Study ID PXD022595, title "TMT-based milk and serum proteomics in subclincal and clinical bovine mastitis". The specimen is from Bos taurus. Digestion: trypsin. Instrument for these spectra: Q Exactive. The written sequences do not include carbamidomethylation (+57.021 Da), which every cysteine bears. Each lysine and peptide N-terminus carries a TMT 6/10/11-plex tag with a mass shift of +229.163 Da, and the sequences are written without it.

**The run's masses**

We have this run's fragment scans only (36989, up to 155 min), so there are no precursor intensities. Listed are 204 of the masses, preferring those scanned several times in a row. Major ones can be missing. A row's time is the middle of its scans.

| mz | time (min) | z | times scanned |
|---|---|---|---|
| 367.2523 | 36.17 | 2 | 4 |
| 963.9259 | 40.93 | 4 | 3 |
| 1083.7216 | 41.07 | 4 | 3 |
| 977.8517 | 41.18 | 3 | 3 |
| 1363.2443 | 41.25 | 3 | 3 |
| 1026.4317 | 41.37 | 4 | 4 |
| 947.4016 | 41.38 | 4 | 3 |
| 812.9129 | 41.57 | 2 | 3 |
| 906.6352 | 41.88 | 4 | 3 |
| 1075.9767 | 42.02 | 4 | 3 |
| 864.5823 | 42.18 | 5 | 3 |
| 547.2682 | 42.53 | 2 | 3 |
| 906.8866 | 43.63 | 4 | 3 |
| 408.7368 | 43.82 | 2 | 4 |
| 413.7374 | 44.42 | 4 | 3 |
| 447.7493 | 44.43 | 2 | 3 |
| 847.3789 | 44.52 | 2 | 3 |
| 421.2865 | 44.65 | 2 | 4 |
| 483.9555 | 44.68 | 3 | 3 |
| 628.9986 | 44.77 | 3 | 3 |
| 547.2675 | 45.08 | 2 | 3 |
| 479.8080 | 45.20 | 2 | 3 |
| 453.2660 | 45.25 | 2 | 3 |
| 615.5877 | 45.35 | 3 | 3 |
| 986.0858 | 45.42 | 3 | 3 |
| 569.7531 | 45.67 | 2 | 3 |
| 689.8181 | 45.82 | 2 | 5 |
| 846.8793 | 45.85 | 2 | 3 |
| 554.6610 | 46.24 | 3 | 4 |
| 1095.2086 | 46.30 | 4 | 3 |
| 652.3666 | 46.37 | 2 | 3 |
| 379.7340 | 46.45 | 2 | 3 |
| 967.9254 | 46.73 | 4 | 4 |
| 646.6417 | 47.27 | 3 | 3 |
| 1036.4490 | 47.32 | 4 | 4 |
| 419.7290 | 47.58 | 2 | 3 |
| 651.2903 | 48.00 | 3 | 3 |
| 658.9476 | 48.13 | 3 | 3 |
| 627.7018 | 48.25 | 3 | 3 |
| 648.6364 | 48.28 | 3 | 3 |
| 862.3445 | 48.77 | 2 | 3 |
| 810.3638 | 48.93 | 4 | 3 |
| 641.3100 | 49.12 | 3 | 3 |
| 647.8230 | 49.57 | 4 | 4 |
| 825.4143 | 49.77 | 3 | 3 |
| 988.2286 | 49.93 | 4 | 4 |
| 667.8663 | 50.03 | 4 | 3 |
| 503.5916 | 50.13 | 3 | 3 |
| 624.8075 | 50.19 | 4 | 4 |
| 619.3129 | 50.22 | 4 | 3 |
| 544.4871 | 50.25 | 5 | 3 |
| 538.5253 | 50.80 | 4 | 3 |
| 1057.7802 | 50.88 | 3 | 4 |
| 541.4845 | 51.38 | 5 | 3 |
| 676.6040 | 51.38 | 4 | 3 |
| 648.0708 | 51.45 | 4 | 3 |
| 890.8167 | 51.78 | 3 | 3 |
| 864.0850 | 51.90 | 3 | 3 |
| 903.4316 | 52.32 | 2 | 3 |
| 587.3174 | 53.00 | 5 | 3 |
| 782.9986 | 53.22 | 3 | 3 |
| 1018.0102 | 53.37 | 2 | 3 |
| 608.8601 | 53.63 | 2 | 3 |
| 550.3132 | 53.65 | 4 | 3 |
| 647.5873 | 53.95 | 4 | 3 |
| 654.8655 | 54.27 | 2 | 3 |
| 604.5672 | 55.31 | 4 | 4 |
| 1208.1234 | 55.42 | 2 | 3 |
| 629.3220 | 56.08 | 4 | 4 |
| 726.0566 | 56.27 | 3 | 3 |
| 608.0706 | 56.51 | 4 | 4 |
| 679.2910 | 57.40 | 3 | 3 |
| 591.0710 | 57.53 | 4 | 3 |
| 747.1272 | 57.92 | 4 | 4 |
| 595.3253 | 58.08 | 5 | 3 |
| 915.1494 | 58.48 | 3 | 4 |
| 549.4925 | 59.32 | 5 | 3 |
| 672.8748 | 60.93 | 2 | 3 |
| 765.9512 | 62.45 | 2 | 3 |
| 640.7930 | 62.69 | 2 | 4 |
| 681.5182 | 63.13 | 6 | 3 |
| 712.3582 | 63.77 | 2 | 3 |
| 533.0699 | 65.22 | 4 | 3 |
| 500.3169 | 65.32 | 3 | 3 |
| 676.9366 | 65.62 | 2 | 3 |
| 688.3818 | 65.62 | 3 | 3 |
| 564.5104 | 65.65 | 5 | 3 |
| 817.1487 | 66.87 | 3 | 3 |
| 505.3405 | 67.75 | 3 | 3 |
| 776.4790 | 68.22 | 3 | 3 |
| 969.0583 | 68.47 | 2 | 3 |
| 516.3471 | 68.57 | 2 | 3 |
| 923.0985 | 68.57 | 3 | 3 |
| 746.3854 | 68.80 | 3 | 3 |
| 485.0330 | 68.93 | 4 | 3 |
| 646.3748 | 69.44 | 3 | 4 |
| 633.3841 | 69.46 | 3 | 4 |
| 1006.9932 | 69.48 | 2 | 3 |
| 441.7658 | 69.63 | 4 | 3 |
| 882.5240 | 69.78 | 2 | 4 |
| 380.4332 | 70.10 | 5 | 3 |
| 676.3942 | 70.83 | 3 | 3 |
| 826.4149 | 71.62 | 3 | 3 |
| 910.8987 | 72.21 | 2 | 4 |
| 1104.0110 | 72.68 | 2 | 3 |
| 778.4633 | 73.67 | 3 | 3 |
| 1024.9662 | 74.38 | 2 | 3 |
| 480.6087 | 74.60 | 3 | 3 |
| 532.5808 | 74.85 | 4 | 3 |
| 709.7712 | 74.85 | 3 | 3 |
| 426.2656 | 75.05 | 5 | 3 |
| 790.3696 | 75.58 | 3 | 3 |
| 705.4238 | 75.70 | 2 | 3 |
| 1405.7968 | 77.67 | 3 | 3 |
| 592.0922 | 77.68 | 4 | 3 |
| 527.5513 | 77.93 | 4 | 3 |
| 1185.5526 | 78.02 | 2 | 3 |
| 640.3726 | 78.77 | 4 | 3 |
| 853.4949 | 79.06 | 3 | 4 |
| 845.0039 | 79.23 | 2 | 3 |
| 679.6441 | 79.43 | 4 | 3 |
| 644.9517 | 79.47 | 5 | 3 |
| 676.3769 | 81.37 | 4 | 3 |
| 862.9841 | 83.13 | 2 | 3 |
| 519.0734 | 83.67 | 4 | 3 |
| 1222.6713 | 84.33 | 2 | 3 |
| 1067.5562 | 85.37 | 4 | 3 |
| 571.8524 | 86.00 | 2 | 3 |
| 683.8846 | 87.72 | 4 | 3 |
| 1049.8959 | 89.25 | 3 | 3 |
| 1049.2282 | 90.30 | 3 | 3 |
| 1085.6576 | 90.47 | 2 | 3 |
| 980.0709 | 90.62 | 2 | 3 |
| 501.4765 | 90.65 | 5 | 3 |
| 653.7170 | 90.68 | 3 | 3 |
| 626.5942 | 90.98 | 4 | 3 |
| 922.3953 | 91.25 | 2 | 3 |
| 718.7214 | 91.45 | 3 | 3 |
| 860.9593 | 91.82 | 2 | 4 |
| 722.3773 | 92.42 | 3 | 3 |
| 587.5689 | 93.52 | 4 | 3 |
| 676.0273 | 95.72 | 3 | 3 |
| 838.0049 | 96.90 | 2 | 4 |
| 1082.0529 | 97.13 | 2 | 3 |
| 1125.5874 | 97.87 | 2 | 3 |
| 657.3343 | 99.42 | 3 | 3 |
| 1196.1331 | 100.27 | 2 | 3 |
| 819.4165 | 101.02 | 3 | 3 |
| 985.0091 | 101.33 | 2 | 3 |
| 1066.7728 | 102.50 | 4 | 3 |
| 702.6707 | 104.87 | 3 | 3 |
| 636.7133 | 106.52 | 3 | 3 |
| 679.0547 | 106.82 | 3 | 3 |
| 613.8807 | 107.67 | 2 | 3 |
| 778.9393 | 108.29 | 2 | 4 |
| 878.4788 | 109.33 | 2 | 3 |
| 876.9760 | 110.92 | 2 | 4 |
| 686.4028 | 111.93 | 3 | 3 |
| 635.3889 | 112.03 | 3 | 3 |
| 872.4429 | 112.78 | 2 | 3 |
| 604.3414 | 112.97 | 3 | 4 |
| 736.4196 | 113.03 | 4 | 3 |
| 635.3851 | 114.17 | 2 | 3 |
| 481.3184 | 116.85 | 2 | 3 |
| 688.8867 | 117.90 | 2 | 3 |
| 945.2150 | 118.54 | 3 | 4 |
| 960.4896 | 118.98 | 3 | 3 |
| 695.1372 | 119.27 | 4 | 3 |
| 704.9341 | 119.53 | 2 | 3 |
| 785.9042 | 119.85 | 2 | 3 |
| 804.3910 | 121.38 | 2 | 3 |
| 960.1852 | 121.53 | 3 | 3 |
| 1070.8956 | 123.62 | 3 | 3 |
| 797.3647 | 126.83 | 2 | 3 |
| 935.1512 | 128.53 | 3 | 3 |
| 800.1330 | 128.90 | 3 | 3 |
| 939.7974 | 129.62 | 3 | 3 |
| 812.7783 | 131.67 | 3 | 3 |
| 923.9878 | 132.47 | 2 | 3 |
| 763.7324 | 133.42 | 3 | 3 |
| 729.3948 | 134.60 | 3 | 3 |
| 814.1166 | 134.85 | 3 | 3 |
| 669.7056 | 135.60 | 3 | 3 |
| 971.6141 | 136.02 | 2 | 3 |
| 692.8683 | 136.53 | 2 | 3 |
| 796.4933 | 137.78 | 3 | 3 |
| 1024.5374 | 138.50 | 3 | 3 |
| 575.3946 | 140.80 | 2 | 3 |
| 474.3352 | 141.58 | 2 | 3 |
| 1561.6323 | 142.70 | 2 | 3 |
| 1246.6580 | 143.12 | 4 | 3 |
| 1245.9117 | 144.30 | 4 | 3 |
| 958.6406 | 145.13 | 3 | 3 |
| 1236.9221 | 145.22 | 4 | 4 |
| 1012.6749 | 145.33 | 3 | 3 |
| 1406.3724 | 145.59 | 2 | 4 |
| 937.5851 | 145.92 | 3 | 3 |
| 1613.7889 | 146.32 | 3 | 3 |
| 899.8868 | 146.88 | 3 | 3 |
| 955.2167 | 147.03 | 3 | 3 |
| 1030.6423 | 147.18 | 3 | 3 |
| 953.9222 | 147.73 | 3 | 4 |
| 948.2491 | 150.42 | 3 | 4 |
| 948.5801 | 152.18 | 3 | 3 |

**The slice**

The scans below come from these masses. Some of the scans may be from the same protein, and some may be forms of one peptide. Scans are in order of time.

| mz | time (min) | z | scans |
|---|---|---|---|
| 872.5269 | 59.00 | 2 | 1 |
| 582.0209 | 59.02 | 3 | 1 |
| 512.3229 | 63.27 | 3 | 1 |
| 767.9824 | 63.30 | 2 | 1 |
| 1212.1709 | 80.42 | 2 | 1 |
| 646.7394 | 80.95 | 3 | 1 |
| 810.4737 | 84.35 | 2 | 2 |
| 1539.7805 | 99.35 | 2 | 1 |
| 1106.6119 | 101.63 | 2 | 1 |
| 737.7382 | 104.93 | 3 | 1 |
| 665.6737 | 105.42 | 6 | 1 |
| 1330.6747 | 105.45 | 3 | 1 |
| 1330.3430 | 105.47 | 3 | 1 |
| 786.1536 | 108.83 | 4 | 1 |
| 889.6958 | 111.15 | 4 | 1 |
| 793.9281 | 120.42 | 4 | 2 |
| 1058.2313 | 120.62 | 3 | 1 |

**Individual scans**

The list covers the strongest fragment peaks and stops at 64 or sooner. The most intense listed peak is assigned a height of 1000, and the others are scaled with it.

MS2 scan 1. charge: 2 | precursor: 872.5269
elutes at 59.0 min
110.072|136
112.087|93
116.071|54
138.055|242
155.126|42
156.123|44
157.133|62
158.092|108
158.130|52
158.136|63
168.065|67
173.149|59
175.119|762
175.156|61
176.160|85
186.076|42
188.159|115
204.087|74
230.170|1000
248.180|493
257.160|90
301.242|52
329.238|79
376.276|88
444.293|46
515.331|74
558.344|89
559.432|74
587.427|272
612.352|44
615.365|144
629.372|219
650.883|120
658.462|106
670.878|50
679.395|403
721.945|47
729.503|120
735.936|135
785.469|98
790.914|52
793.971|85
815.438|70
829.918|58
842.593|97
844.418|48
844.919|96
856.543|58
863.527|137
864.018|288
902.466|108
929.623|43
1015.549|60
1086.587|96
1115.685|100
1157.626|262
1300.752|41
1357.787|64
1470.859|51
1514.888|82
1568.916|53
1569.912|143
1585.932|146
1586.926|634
Assigned peaks: 175.12 -> y1 +R | 444.29 -> y4 +GLV | 515.33 -> y5 +A | 629.37 -> y6 +N | 815.44 -> y8 +GE | 902.47 -> y9 +S | 1015.55 -> y10 +I | 1086.59 -> y11 +A | 1157.63 -> y12 +A | 587.43 -> b1 +K | 658.46 -> b2 +A | 729.50 -> b3 +A | 842.59 -> b4 +I | 929.62 -> b5 +S | 1115.69 -> b7 +GE | 558.34 -> b7++ | 615.37 -> b8++ +N | 1300.75 -> b9 +A | 650.88 -> b9++ | 1357.79 -> b10 +G | 679.40 -> b10++ | 1470.86 -> b11 +L | 735.94 -> b11++ | 785.47 -> b12++ +V | 158.09 -> y1-NH3 | 257.16 -> y2-NH3 | 612.35 -> y6-NH3 | 670.88 -> b10-NH3++ | 559.43 -> a1 | 863.53 -> p-H2O++ | 864.02 -> p-NH3++ | 112.09 -> imm(R-NH3) | 230.17 -> cleaved tag
Call: KAAISGENAGLVR
Estimated probability: 0.99
Protein: Inter-alpha-trypsin inhibitor heavy chain H1 (ITIH1, Q0VCM5)

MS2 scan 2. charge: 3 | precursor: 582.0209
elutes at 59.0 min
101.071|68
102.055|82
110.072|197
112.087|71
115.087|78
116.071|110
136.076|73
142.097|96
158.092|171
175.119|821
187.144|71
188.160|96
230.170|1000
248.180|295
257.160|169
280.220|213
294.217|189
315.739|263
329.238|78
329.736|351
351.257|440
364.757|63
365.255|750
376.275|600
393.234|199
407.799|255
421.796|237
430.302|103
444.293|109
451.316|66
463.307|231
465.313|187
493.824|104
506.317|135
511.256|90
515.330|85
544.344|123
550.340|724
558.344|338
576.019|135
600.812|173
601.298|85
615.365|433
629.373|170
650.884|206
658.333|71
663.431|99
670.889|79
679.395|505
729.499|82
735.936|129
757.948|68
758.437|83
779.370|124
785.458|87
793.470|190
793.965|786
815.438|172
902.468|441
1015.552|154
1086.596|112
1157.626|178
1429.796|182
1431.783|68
Same neutral mass as scan 1, at another charge and at about the same time. Recurring here: scan 1's y4, y5, y6, y8, y9, y10, y11 and y12.
Assigned peaks: 175.12 -> y1 +R | 444.29 -> y4 +GLV | 515.33 -> y5 +A | 629.37 -> y6 +N | 815.44 -> y8 +GE | 902.47 -> y9 +S | 1015.55 -> y10 +I | 1086.60 -> y11 +A | 1157.63 -> y12 +A | 294.22 -> b1++ +K | 329.74 -> b2++ +A | 729.50 -> b3 +A | 365.26 -> b3++ | 421.80 -> b4++ +I | 465.31 -> b5++ +S | 493.82 -> b6++ +G | 558.34 -> b7++ +E | 615.37 -> b8++ +N | 650.88 -> b9++ +A | 679.40 -> b10++ +G | 735.94 -> b11++ +L | 158.09 -> y1-NH3 | 257.16 -> y2-NH3 | 576.02 -> p-H2O+++ | 102.06 -> imm(E) | 112.09 -> imm(R-NH3) | 230.17 -> cleaved tag
Call: KAAISGENAGLVR
Estimated probability: 0.99
Protein: Inter-alpha-trypsin inhibitor heavy chain H1 (ITIH1, Q0VCM5)

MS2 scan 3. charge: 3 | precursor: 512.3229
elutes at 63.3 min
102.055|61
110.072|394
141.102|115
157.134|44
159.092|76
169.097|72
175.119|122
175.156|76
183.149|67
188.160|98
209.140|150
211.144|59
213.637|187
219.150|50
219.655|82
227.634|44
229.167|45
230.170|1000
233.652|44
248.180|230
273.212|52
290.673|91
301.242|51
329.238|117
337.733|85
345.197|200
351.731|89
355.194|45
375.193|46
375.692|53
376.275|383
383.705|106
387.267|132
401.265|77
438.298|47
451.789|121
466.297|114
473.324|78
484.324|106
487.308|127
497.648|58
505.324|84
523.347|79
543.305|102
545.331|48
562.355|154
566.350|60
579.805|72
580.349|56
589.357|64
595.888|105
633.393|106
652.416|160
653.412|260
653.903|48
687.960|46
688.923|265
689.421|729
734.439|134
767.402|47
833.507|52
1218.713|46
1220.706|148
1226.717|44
Assigned peaks: 376.28 -> y1 +K | 562.36 -> y2 +W | 633.39 -> y3 +A | 734.44 -> y4 +T | 833.51 -> y5 +V | 595.89 -> y6++ +K | 345.20 -> b1 +D | 351.73 -> b2++ +K | 401.27 -> b3++ +V | 451.79 -> b4++ +T | 487.31 -> b5++ +A | 580.35 -> b6++ +W | 545.33 -> y2-NH3 | 159.09 -> imm(W) | 230.17 -> cleaved tag
Call: DKVTAWK
Estimated probability: 0.99
Protein: Inter-alpha-trypsin inhibitor heavy chain H1 (ITIH1, Q0VCM5)

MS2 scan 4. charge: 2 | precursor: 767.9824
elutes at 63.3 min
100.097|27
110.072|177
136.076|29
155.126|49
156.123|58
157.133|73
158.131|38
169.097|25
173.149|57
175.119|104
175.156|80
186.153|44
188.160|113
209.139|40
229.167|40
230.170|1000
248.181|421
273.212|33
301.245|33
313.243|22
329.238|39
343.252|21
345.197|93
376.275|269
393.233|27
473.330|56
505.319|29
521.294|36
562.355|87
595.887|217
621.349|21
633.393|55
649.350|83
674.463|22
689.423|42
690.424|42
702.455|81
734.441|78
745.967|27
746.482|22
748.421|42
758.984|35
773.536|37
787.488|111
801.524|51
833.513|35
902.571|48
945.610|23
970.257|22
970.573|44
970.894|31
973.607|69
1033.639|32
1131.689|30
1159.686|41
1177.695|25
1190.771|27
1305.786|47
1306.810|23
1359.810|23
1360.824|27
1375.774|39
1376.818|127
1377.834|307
The same neutral mass as scan 3, at another charge and at about the same time. Shared peaks include that scan's b1, y1, y2, y3, y4, y5 and y6++.
Assigned peaks: 376.28 -> y1 +K | 562.36 -> y2 +W | 633.39 -> y3 +A | 734.44 -> y4 +T | 833.51 -> y5 +V | 1190.77 -> y6 +K | 595.89 -> y6++ | 345.20 -> b1 +D | 702.46 -> b2 +K | 801.52 -> b3 +V | 902.57 -> b4 +T | 973.61 -> b5 +A | 1159.69 -> b6 +W | 674.46 -> a2 | 773.54 -> a3 | 945.61 -> a5 | 1131.69 -> a6 | 758.98 -> p-H2O++ | 230.17 -> cleaved tag
Call: DKVTAWK
Estimated probability: 0.99
Protein: Inter-alpha-trypsin inhibitor heavy chain H1 (ITIH1, Q0VCM5)

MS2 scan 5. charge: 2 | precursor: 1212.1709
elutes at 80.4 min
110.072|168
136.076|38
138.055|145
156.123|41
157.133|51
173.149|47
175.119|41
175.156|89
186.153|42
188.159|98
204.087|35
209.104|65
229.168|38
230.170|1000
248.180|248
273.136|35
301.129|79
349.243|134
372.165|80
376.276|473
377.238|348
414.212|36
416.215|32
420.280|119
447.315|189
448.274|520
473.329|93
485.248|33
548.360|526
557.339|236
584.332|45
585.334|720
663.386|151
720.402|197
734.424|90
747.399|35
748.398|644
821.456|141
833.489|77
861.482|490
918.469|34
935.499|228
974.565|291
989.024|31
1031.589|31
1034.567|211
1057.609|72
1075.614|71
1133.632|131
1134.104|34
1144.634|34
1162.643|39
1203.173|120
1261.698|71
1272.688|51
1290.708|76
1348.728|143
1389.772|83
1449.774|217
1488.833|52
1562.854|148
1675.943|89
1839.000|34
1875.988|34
Assigned peaks: 376.28 -> y1 +K | 447.32 -> y2 +A | 548.36 -> y3 +T | 663.39 -> y4 +D | 734.42 -> y5 +A | 821.46 -> y6 +S | 935.50 -> y7 +N | 1034.57 -> y8 +V | 1133.63 -> y9 +V | 1261.70 -> y10 +Q | 1348.73 -> y11 +S | 1449.77 -> y12 +T | 1562.85 -> y13 +I | 1675.94 -> y14 +I | 1839.00 -> y15 +Y | 377.24 -> b1 +F | 448.27 -> b2 +A | 585.33 -> b3 +H | 748.40 -> b4 +Y | 861.48 -> b5 +I | 974.57 -> b6 +I | 1075.61 -> b7 +T | 1162.64 -> b8 +S | 1290.71 -> b9 +Q | 1389.77 -> b10 +V | 1488.83 -> b11 +V | 1875.99 -> b15 | 989.02 -> b16++ +T | 918.47 -> y7-NH3 | 1057.61 -> b7-H2O | 1144.63 -> b8-H2O | 1272.69 -> b9-H2O | 349.24 -> a1 | 420.28 -> a2 | 557.34 -> a3 | 720.40 -> a4 | 833.49 -> a5 | 1203.17 -> p-H2O++ | 209.10 -> internal-AH | 273.14 -> internal-HY-CO | 301.13 -> internal-HY | 372.17 -> internal-AHY | 414.21 -> internal-HYI | 416.22 -> internal-TSQV | 485.25 -> internal-AHYI | 110.07 -> imm(H) | 136.08 -> imm(Y) | 230.17 -> cleaved tag
Call: FAHYIITSQVVNSADTAK
Estimated probability: 0.99
Protein: Inter-alpha-trypsin inhibitor heavy chain H1 (ITIH1, Q0VCM5)

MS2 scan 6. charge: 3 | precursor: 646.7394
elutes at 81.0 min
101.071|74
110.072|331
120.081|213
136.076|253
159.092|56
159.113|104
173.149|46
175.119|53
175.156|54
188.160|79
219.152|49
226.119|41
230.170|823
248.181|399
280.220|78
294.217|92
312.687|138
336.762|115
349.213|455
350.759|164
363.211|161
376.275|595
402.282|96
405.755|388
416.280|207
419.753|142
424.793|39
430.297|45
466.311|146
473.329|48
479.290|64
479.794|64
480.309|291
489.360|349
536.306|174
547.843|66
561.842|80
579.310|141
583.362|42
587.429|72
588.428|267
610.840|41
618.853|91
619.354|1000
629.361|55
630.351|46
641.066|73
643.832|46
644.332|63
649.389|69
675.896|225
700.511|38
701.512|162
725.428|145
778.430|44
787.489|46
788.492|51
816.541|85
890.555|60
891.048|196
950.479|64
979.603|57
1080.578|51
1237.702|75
Assigned peaks: 376.28 -> y1 +K | 489.36 -> y2 +I | 588.43 -> y3 +V | 701.51 -> y4 +I | 816.54 -> y5 +D | 979.60 -> y6 +Y | 587.43 -> b1 +K | 294.22 -> b1++ | 700.51 -> b2 +L | 350.76 -> b2++ | 416.28 -> b3++ +M | 480.31 -> b4++ +Q | 561.84 -> b5++ +Y | 1237.70 -> b6 +D | 619.35 -> b6++ | 675.90 -> b7++ +I | 725.43 -> b8++ +V | 610.84 -> b6-NH3++ | 641.07 -> p-NH3+++ | 101.07 -> imm(Q) | 136.08 -> imm(Y) | 230.17 -> cleaved tag
Call: KLMQYDIVIK
Estimated probability: 0.99
Protein: Inter-alpha-trypsin inhibitor heavy chain H1 (ITIH1, Q0VCM5)

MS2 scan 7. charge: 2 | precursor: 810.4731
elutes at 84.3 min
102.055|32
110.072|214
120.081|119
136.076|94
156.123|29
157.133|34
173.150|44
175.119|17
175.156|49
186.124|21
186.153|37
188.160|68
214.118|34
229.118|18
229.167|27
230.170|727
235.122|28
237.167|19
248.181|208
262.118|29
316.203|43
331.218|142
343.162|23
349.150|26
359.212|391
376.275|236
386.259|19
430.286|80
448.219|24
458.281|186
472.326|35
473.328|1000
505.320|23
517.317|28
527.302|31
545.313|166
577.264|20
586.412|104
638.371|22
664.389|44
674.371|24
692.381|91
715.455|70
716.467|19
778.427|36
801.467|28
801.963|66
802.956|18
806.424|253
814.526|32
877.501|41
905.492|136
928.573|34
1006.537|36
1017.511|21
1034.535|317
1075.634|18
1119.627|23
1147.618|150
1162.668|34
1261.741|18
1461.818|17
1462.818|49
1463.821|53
Assigned peaks: 376.28 -> y1 +K | 473.33 -> y2 +P | 586.41 -> y3 +I | 715.46 -> y4 +E | 814.53 -> y5 +V | 928.57 -> y6 +N | 1075.63 -> y7 +F | 1162.67 -> y8 +S | 1261.74 -> y9 +V | 359.21 -> b1 +E | 458.28 -> b2 +V | 545.31 -> b3 +S | 692.38 -> b4 +F | 806.42 -> b5 +N | 905.49 -> b6 +V | 1034.54 -> b7 +E | 1147.62 -> b8 +I | 527.30 -> b3-H2O | 674.37 -> b4-H2O | 1017.51 -> b7-NH3 | 331.22 -> a1 | 430.29 -> a2 | 517.32 -> a3 | 664.39 -> a4 | 778.43 -> a5 | 877.50 -> a6 | 1006.54 -> a7 | 1119.63 -> a8 | 801.47 -> p-H2O++ | 801.96 -> p-NH3++ | 186.12 -> internal-NV-CO | 214.12 -> internal-NV | 229.12 -> internal-VE | 262.12 -> internal-FN | 343.16 -> internal-NVE | 349.15 -> internal-SFN | 448.22 -> internal-VSFN | 102.06 -> imm(E) | 120.08 -> imm(F) | 230.17 -> cleaved tag
Call: EVSFNVEIPK
Estimated probability: 0.99
Protein: Inter-alpha-trypsin inhibitor heavy chain H1 (ITIH1, Q0VCM5)

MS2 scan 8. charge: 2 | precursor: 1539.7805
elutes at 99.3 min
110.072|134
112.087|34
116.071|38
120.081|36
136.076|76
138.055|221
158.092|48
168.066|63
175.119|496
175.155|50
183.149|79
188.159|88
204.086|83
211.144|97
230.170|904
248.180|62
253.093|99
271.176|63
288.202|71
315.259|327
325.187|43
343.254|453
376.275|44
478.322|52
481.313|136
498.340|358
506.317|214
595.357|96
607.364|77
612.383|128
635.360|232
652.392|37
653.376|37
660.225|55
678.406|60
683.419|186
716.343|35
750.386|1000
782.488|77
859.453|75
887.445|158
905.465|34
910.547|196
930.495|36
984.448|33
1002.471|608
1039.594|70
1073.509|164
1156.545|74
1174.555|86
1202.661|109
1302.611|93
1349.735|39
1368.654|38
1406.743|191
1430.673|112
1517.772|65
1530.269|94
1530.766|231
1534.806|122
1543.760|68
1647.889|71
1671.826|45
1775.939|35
Assigned peaks: 175.12 -> y1 +R | 288.20 -> y2 +L | 498.34 -> y4 +PL | 612.38 -> y5 +N | 683.42 -> y6 +A | 782.49 -> y7 +V | 910.55 -> y8 +Q | 1039.59 -> y9 +E | 1202.66 -> y10 +Y | 1406.74 -> y12 +GF | 1534.81 -> y13 +Q | 1647.89 -> y14 +L | 1775.94 -> y15 +Q | 343.25 -> b1 +I | 506.32 -> b2 +Y | 635.36 -> b3 +E | 750.39 -> b4 +D | 887.45 -> b5 +H | 1002.47 -> b6 +D | 1073.51 -> b7 +A | 1174.56 -> b8 +T | 1302.61 -> b9 +Q | 1430.67 -> b10 +Q | 1543.76 -> b11 +L | 1671.83 -> b12 +Q | 158.09 -> y1-NH3 | 271.18 -> y2-NH3 | 481.31 -> y4-NH3 | 595.36 -> y5-NH3 | 1517.77 -> y13-NH3 | 1156.55 -> b8-H2O | 315.26 -> a1 | 478.32 -> a2 | 607.36 -> a3 | 859.45 -> a5 | 1530.27 -> p-H2O++ | 1530.77 -> p-NH3++ | 183.15 -> internal-PL-CO | 211.14 -> internal-PL | 253.09 -> internal-DH | 325.19 -> internal-NPL | 110.07 -> imm(H) | 112.09 -> imm(R-NH3) | 120.08 -> imm(F) | 136.08 -> imm(Y) | 230.17 -> cleaved tag
Call: IYEDHDATQQLQGFYEQVANPLLR picked at isotope +1
Estimated probability: 0.99
Protein: Inter-alpha-trypsin inhibitor heavy chain H1 (ITIH1, Q0VCM5)

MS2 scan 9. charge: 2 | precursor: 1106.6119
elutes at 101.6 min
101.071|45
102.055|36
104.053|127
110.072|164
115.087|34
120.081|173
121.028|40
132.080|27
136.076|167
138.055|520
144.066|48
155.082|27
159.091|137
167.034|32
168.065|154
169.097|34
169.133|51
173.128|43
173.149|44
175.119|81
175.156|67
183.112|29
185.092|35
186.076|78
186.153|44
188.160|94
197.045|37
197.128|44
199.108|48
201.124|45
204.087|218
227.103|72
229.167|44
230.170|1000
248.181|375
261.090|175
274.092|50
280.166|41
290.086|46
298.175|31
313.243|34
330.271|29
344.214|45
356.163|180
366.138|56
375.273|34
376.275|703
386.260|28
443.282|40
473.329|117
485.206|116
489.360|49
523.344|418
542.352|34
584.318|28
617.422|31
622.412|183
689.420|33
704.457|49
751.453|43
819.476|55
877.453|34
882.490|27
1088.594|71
Assigned peaks: nothing assigned
Call: unassigned

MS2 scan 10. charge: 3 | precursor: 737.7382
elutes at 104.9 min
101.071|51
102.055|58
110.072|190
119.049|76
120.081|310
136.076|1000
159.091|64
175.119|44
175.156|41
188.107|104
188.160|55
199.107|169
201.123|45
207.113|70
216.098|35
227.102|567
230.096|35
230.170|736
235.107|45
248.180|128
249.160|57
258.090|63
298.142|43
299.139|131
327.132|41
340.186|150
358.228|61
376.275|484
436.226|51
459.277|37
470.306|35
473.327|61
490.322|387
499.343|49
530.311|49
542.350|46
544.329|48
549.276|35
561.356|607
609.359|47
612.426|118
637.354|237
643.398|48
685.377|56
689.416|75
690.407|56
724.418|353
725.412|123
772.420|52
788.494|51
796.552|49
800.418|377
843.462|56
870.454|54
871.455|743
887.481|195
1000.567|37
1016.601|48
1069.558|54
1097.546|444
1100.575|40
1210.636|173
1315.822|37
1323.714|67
Assigned peaks: 376.28 -> y1 +K | 561.36 -> y3 +GQ | 690.41 -> y4 +E | 542.35 -> b3 +NVV | 689.42 -> b4 +F | 788.49 -> b5 +V | 1016.60 -> b7 +ID | 544.33 -> y3-NH3 | 101.07 -> imm(Q) | 102.06 -> imm(E) | 120.08 -> imm(F) | 230.17 -> cleaved tag
Call: NVVFVIDISSSMEGQK
Estimated probability: 0.90
Protein: Inter-alpha-trypsin inhibitor heavy chain H1 (ITIH1, Q0VCM5)

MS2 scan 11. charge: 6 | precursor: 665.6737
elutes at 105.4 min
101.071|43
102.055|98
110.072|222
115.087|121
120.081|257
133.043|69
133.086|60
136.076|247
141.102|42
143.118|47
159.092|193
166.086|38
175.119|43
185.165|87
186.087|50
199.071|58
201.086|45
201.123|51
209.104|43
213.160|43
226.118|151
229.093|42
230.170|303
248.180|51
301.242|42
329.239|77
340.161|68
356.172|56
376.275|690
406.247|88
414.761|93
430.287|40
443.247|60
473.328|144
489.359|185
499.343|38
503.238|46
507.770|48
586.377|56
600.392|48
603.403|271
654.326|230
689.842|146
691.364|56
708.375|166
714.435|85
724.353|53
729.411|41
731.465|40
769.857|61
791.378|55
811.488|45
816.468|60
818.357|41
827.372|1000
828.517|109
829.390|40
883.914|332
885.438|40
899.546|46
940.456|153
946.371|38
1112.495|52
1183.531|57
Assigned peaks: 376.28 -> y1 +K | 489.36 -> y2 +L | 603.40 -> y3 +N | 731.47 -> y4 +Q | 828.52 -> y5 +P | 414.76 -> y5++ | 899.55 -> y6 +A | 329.24 -> b1 +V | 430.29 -> b2 +T | 708.38 -> b4 +YD | 654.33 -> b9++ | 689.84 -> b10++ +A | 769.86 -> b11++ +C | 827.37 -> b12++ +D | 883.91 -> b13++ +L | 940.46 -> b14++ +L | 586.38 -> y3-NH3 | 714.44 -> y4-NH3 | 811.49 -> y5-NH3 | 406.25 -> y5-NH3++ | 301.24 -> a1 | 185.17 -> internal-LV-CO | 186.09 -> internal-AN | 209.10 -> internal-AH | 213.16 -> internal-LV | 226.12 -> internal-PQ | 229.09 -> internal-NN | 340.16 -> internal-PQN | 356.17 -> internal-FAH | 503.24 -> internal-FAHF | 101.07 -> imm(Q) | 110.07 -> imm(H) | 120.08 -> imm(F) | 133.04 -> imm(C(cam)) | 136.08 -> imm(Y) | 230.17 -> cleaved tag
Call: VTYDVNRDDACDLLVANNYFAHFFAPQNLK
Estimated probability: 0.99
Protein: Inter-alpha-trypsin inhibitor heavy chain H1 (ITIH1, Q0VCM5)

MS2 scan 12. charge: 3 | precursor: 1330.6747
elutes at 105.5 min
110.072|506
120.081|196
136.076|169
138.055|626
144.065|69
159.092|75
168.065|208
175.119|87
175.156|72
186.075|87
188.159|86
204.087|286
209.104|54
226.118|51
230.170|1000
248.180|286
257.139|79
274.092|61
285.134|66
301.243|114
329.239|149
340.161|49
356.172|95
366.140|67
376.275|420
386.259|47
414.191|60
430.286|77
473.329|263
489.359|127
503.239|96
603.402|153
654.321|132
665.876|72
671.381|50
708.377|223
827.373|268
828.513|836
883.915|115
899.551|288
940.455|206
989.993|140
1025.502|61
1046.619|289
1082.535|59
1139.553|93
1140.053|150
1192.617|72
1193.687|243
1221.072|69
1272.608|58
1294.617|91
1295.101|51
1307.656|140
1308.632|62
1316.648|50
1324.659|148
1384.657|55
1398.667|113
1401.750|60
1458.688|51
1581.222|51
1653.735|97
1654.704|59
Assigned peaks: 376.28 -> y1 +K | 489.36 -> y2 +L | 603.40 -> y3 +N | 828.51 -> y5 +PQ | 899.55 -> y6 +A | 1046.62 -> y7 +F | 1193.69 -> y8 +F | 665.88 -> y9++ +H | 329.24 -> b1 +V | 430.29 -> b2 +T | 708.38 -> b4 +YD | 1192.62 -> b8 | 654.32 -> b9++ +D | 1653.74 -> b12 +ACD | 827.37 -> b12++ | 883.92 -> b13++ +L | 940.46 -> b14++ +L | 989.99 -> b15++ +V | 1025.50 -> b16++ +A | 1082.54 -> b17++ +N | 1139.55 -> b18++ +N | 1221.07 -> b19++ +Y | 1294.62 -> b20++ +F | 1398.67 -> b22++ +AH | 301.24 -> a1 | 1324.66 -> p-NH3+++ | 209.10 -> internal-AH | 226.12 -> internal-PQ | 257.14 -> internal-HF-CO | 285.13 -> internal-HF | 340.16 -> internal-PQN | 356.17 -> internal-FAH | 503.24 -> internal-FAHF | 110.07 -> imm(H) | 120.08 -> imm(F) | 136.08 -> imm(Y) | 230.17 -> cleaved tag | 1140.05 -> b18++ 13C
Call: VTYDVNRDDACDLLVANNYFAHFFAPQNLK picked at isotope +1
Estimated probability: 0.99
Protein: Inter-alpha-trypsin inhibitor heavy chain H1 (ITIH1, Q0VCM5)

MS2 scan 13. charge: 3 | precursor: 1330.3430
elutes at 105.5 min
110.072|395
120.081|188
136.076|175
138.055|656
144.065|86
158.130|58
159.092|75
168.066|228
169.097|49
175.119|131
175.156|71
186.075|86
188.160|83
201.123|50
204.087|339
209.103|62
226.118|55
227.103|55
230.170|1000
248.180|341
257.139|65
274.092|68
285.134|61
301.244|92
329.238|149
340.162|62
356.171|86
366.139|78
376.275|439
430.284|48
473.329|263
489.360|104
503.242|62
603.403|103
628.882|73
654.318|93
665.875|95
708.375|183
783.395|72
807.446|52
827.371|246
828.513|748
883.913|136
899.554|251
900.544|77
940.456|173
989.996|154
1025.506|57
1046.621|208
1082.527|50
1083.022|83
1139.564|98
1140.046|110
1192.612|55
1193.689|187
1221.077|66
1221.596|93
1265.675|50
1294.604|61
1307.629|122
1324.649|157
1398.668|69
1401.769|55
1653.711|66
The same neutral mass as scan 11, at another charge and at about the same time. Shared peaks include scan 11's b12++, b13++, b14++, y1, y2, y3, y5 and y6.
Assigned peaks: 376.28 -> y1 +K | 489.36 -> y2 +L | 603.40 -> y3 +N | 828.51 -> y5 +PQ | 899.55 -> y6 +A | 1046.62 -> y7 +F | 1193.69 -> y8 +F | 665.88 -> y9++ +H | 1401.77 -> y10 +A | 329.24 -> b1 +V | 430.28 -> b2 +T | 708.38 -> b4 +YD | 807.45 -> b5 +V | 1192.61 -> b8 +NRD | 1307.63 -> b9 +D | 654.32 -> b9++ | 827.37 -> b12++ +ACD | 883.91 -> b13++ +L | 940.46 -> b14++ +L | 990.00 -> b15++ +V | 1025.51 -> b16++ +A | 1082.53 -> b17++ +N | 1139.56 -> b18++ +N | 1221.08 -> b19++ +Y | 1294.60 -> b20++ +F | 1398.67 -> b22++ +AH | 301.24 -> a1 | 1324.65 -> p-NH3+++ | 169.10 -> internal-AP | 209.10 -> internal-AH | 226.12 -> internal-PQ | 257.14 -> internal-HF-CO | 285.13 -> internal-HF | 340.16 -> internal-PQN | 356.17 -> internal-FAH | 503.24 -> internal-FAHF | 110.07 -> imm(H) | 120.08 -> imm(F) | 136.08 -> imm(Y) | 230.17 -> cleaved tag | 1083.02 -> b17++ 13C
Call: VTYDVNRDDACDLLVANNYFAHFFAPQNLK
Estimated probability: 0.99
Protein: Inter-alpha-trypsin inhibitor heavy chain H1 (ITIH1, Q0VCM5)

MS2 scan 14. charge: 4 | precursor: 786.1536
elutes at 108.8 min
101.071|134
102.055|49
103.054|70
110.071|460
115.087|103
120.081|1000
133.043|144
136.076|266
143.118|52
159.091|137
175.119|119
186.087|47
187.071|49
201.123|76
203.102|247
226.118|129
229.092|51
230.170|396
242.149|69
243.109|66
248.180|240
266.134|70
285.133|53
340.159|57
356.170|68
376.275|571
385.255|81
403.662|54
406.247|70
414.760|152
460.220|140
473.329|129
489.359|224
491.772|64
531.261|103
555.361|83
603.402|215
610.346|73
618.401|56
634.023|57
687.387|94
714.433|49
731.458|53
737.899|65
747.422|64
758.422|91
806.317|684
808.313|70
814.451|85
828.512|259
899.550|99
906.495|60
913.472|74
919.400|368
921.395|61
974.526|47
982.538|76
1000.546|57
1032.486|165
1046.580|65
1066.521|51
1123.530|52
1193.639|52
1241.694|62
Compared with scan 11, the neutral mass is about 847.41 Da lighter. Shared peaks include that scan's y1, y2, y3, y4, y5, y5++ and y6.
Assigned peaks: 376.28 -> y1 +K | 489.36 -> y2 +L | 603.40 -> y3 +N | 731.46 -> y4 +Q | 828.51 -> y5 +P | 414.76 -> y5++ | 899.55 -> y6 +A | 460.22 -> b2 +DD | 531.26 -> b3 +A | 806.32 -> b5 +CD | 919.40 -> b6 +L | 1032.49 -> b7 +L | 714.43 -> y4-NH3 | 406.25 -> y5-NH3++ | 186.09 -> internal-AN | 187.07 -> internal-DA | 226.12 -> internal-PQ | 229.09 -> internal-NN | 243.11 -> internal-QN | 285.13 -> internal-HF | 340.16 -> internal-PQN | 356.17 -> internal-FAH | 101.07 -> imm(Q) | 110.07 -> imm(H) | 120.08 -> imm(F) | 133.04 -> imm(C(cam)) | 136.08 -> imm(Y) | 230.17 -> cleaved tag
Call: DDACDLLVANNYFAHFFAPQNLK
Estimated probability: 0.99
Protein: Inter-alpha-trypsin inhibitor heavy chain H1 (ITIH1, Q0VCM5)

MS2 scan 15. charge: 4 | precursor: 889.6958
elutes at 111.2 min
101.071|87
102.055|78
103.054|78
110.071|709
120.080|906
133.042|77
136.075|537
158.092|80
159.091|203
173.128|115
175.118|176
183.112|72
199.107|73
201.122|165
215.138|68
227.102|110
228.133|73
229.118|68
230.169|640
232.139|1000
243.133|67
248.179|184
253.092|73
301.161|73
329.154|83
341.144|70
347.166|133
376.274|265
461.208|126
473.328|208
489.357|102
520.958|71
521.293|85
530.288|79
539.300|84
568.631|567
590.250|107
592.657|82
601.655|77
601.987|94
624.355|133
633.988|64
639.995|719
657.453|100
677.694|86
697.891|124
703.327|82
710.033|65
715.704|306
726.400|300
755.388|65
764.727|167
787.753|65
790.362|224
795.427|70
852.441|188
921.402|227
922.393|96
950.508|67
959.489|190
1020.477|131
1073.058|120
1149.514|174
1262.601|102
Assigned peaks: 175.12 -> y1 +R | 232.14 -> y2 +G | 347.17 -> y3 +N[Deamidated] | 461.21 -> y4 +N | 590.25 -> y5 +E | 703.33 -> y6 +L | 790.36 -> y7 +S | 921.40 -> y8 +M | 1020.48 -> y9 +V | 1149.51 -> y10 +E | 1262.60 -> y11 +L | 539.30 -> b7++ | 624.36 -> b9++ +LG | 697.89 -> b10++ +F | 726.40 -> b11++ +G | 530.29 -> b12+++ +H | 852.44 -> b13++ +D | 568.63 -> b13+++ | 601.66 -> b14+++ +V | 959.49 -> b15++ +D | 640.00 -> b15+++ | 677.69 -> b16+++ +L | 1073.06 -> b17++ +N | 715.70 -> b17+++ | 764.73 -> b18+++ +F | 158.09 -> y1-NH3 | 329.15 -> y3-H2O | 173.13 -> internal-SL-CO | 183.11 -> internal-SL-H2O | 201.12 -> internal-SL | 215.14 -> internal-LE-CO | 228.13 -> internal-NL | 229.12 -> internal-DL | 243.13 -> internal-LE | 253.09 -> internal-HD | 102.06 -> imm(E) | 110.07 -> imm(H) | 120.08 -> imm(F) | 136.08 -> imm(Y) | 230.17 -> cleaved tag | 601.99 -> b14+++ 13C
Call: GRFPLYNLGFGHDVDLNFLEVMSLENN[Deamidated]GR picked at isotope +2
Estimated probability: 0.75
Could also be: anything else (confidence 0.25)
Protein: Inter-alpha-trypsin inhibitor heavy chain H1 (ITIH1, Q0VCM5), if the peptide is right

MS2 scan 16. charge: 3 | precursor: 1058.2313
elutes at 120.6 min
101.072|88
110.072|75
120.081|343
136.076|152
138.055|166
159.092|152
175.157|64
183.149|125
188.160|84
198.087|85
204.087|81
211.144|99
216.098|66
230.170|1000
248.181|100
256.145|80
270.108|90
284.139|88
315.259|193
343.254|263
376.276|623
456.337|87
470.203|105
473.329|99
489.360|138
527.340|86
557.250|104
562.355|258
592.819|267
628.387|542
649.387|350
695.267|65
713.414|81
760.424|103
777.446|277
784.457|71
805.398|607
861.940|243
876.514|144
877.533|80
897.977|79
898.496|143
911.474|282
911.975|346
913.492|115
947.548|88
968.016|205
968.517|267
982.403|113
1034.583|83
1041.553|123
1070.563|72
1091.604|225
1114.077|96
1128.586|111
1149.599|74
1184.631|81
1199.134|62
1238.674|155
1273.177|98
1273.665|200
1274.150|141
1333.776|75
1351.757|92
Assigned peaks: 376.28 -> y1 +K | 562.36 -> y2 +W | 649.39 -> y3 +S | 777.45 -> y4 +Q | 876.51 -> y5 +V | 947.55 -> y6 +A | 1034.58 -> y7 +S | 1091.60 -> y8 +G | 1238.67 -> y9 +F | 1351.76 -> y10 +L | 343.25 -> b1 +I | 456.34 -> b2 +L | 628.39 -> b4 +GD | 1184.63 -> b9 | 592.82 -> b9++ | 805.40 -> b12++ +YFD | 861.94 -> b13++ +L | 911.47 -> b14++ +V | 968.02 -> b15++ +L | 1041.55 -> b16++ +F | 760.42 -> y4-NH3 | 1199.13 -> y19-NH3++ | 898.50 -> b6-NH3 | 315.26 -> a1 | 198.09 -> internal-QS-H2O | 216.10 -> internal-QS | 270.11 -> internal-PGD | 695.27 -> internal-PGDYFD | 101.07 -> imm(Q) | 120.08 -> imm(F) | 136.08 -> imm(Y) | 159.09 -> imm(W) | 230.17 -> cleaved tag | 911.98 -> b14++ 13C | 968.52 -> b15++ 13C
Call: ILGDMRPGDYFDLVLFGSAVQSWK
Estimated probability: 0.99
Protein: Inter-alpha-trypsin inhibitor heavy chain H1 (ITIH1, Q0VCM5)

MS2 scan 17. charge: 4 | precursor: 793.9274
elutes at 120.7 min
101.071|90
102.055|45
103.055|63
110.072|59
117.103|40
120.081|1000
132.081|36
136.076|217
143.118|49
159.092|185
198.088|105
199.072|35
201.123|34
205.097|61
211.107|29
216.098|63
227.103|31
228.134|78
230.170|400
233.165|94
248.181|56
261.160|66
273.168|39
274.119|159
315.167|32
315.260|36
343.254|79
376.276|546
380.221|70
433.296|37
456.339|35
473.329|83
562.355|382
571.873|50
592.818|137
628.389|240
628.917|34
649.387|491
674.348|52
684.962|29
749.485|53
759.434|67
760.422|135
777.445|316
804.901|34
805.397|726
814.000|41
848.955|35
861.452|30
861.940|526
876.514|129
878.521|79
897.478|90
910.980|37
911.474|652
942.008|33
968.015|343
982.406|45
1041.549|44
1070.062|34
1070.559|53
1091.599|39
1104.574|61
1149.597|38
The same neutral mass as scan 16, at another charge and at about the same time. Shared peaks include that scan's b15++, b16++, y1, y2, y3, y4, y5 and y8.
Assigned peaks: 376.28 -> y1 +K | 562.36 -> y2 +W | 649.39 -> y3 +S | 777.45 -> y4 +Q | 876.51 -> y5 +V | 1091.60 -> y8 +GSA | 343.25 -> b1 +I | 456.34 -> b2 +L | 628.39 -> b4 +GD | 759.43 -> b5 +M | 592.82 -> b9++ | 674.35 -> b10++ +Y | 805.40 -> b12++ +FD | 861.94 -> b13++ +L | 911.47 -> b14++ +V | 968.02 -> b15++ +L | 1041.55 -> b16++ +F | 1070.06 -> b17++ +G | 273.17 -> y2-NH3++ | 760.42 -> y4-NH3 | 380.22 -> y4-H2O++ | 1104.57 -> b18-H2O++ | 315.26 -> a1 | 198.09 -> internal-QS-H2O | 205.10 -> internal-FG | 216.10 -> internal-QS | 228.13 -> internal-VQ | 233.17 -> internal-LF-CO | 261.16 -> internal-LF | 274.12 -> internal-SW | 315.17 -> internal-VQS | 101.07 -> imm(Q) | 120.08 -> imm(F) | 136.08 -> imm(Y) | 159.09 -> imm(W) | 230.17 -> cleaved tag | 1070.56 -> b17++ 13C
Call: ILGDMRPGDYFDLVLFGSAVQSWK
Estimated probability: 0.99
Protein: Inter-alpha-trypsin inhibitor heavy chain H1 (ITIH1, Q0VCM5)

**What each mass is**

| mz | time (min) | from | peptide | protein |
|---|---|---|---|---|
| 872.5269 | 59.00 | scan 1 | KAAISGENAGLVR | ITIH1 |
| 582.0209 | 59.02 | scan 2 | KAAISGENAGLVR | ITIH1 |
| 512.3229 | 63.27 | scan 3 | DKVTAWK | ITIH1 |
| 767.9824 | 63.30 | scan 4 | DKVTAWK | ITIH1 |
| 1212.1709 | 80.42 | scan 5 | FAHYIITSQVVNSADTAK | ITIH1 |
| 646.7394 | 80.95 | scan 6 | KLMQYDIVIK | ITIH1 |
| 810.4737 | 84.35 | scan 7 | EVSFNVEIPK | ITIH1 |
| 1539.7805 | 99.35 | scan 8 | IYEDHDATQQLQGFYEQVANPLLR picked at isotope +1 | ITIH1 |
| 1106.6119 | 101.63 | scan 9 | unknown | - |
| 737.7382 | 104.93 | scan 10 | NVVFVIDISSSMEGQK | ITIH1 |
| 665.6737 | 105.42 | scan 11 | VTYDVNRDDACDLLVANNYFAHFFAPQNLK | ITIH1 |
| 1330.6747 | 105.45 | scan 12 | VTYDVNRDDACDLLVANNYFAHFFAPQNLK picked at isotope +1 | ITIH1 |
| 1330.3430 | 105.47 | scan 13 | VTYDVNRDDACDLLVANNYFAHFFAPQNLK | ITIH1 |
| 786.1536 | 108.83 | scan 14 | DDACDLLVANNYFAHFFAPQNLK | ITIH1 |
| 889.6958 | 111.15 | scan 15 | GRFPLYNLGFGHDVDLNFLEVMSLENN[Deamidated]GR picked at isotope +2 (uncertain) | ITIH1, if the peptide is right |
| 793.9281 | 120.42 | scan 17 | ILGDMRPGDYFDLVLFGSAVQSWK | ITIH1 |
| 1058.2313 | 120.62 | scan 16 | ILGDMRPGDYFDLVLFGSAVQSWK | ITIH1 |

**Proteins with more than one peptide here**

- Scans 1, 2, 3, 4, 5, 6, 7, 8, 10, 11, 12, 13, 14, 16 and 17: 10 peptides of Inter-alpha-trypsin inhibitor heavy chain H1 (ITIH1, Q0VCM5). These scans cover residues 61-88, 110-116, 120-132, 166-175, 253-282, 287-302, 313-336 and 453-476 of its 906 residues. Scan 15 may belong here too.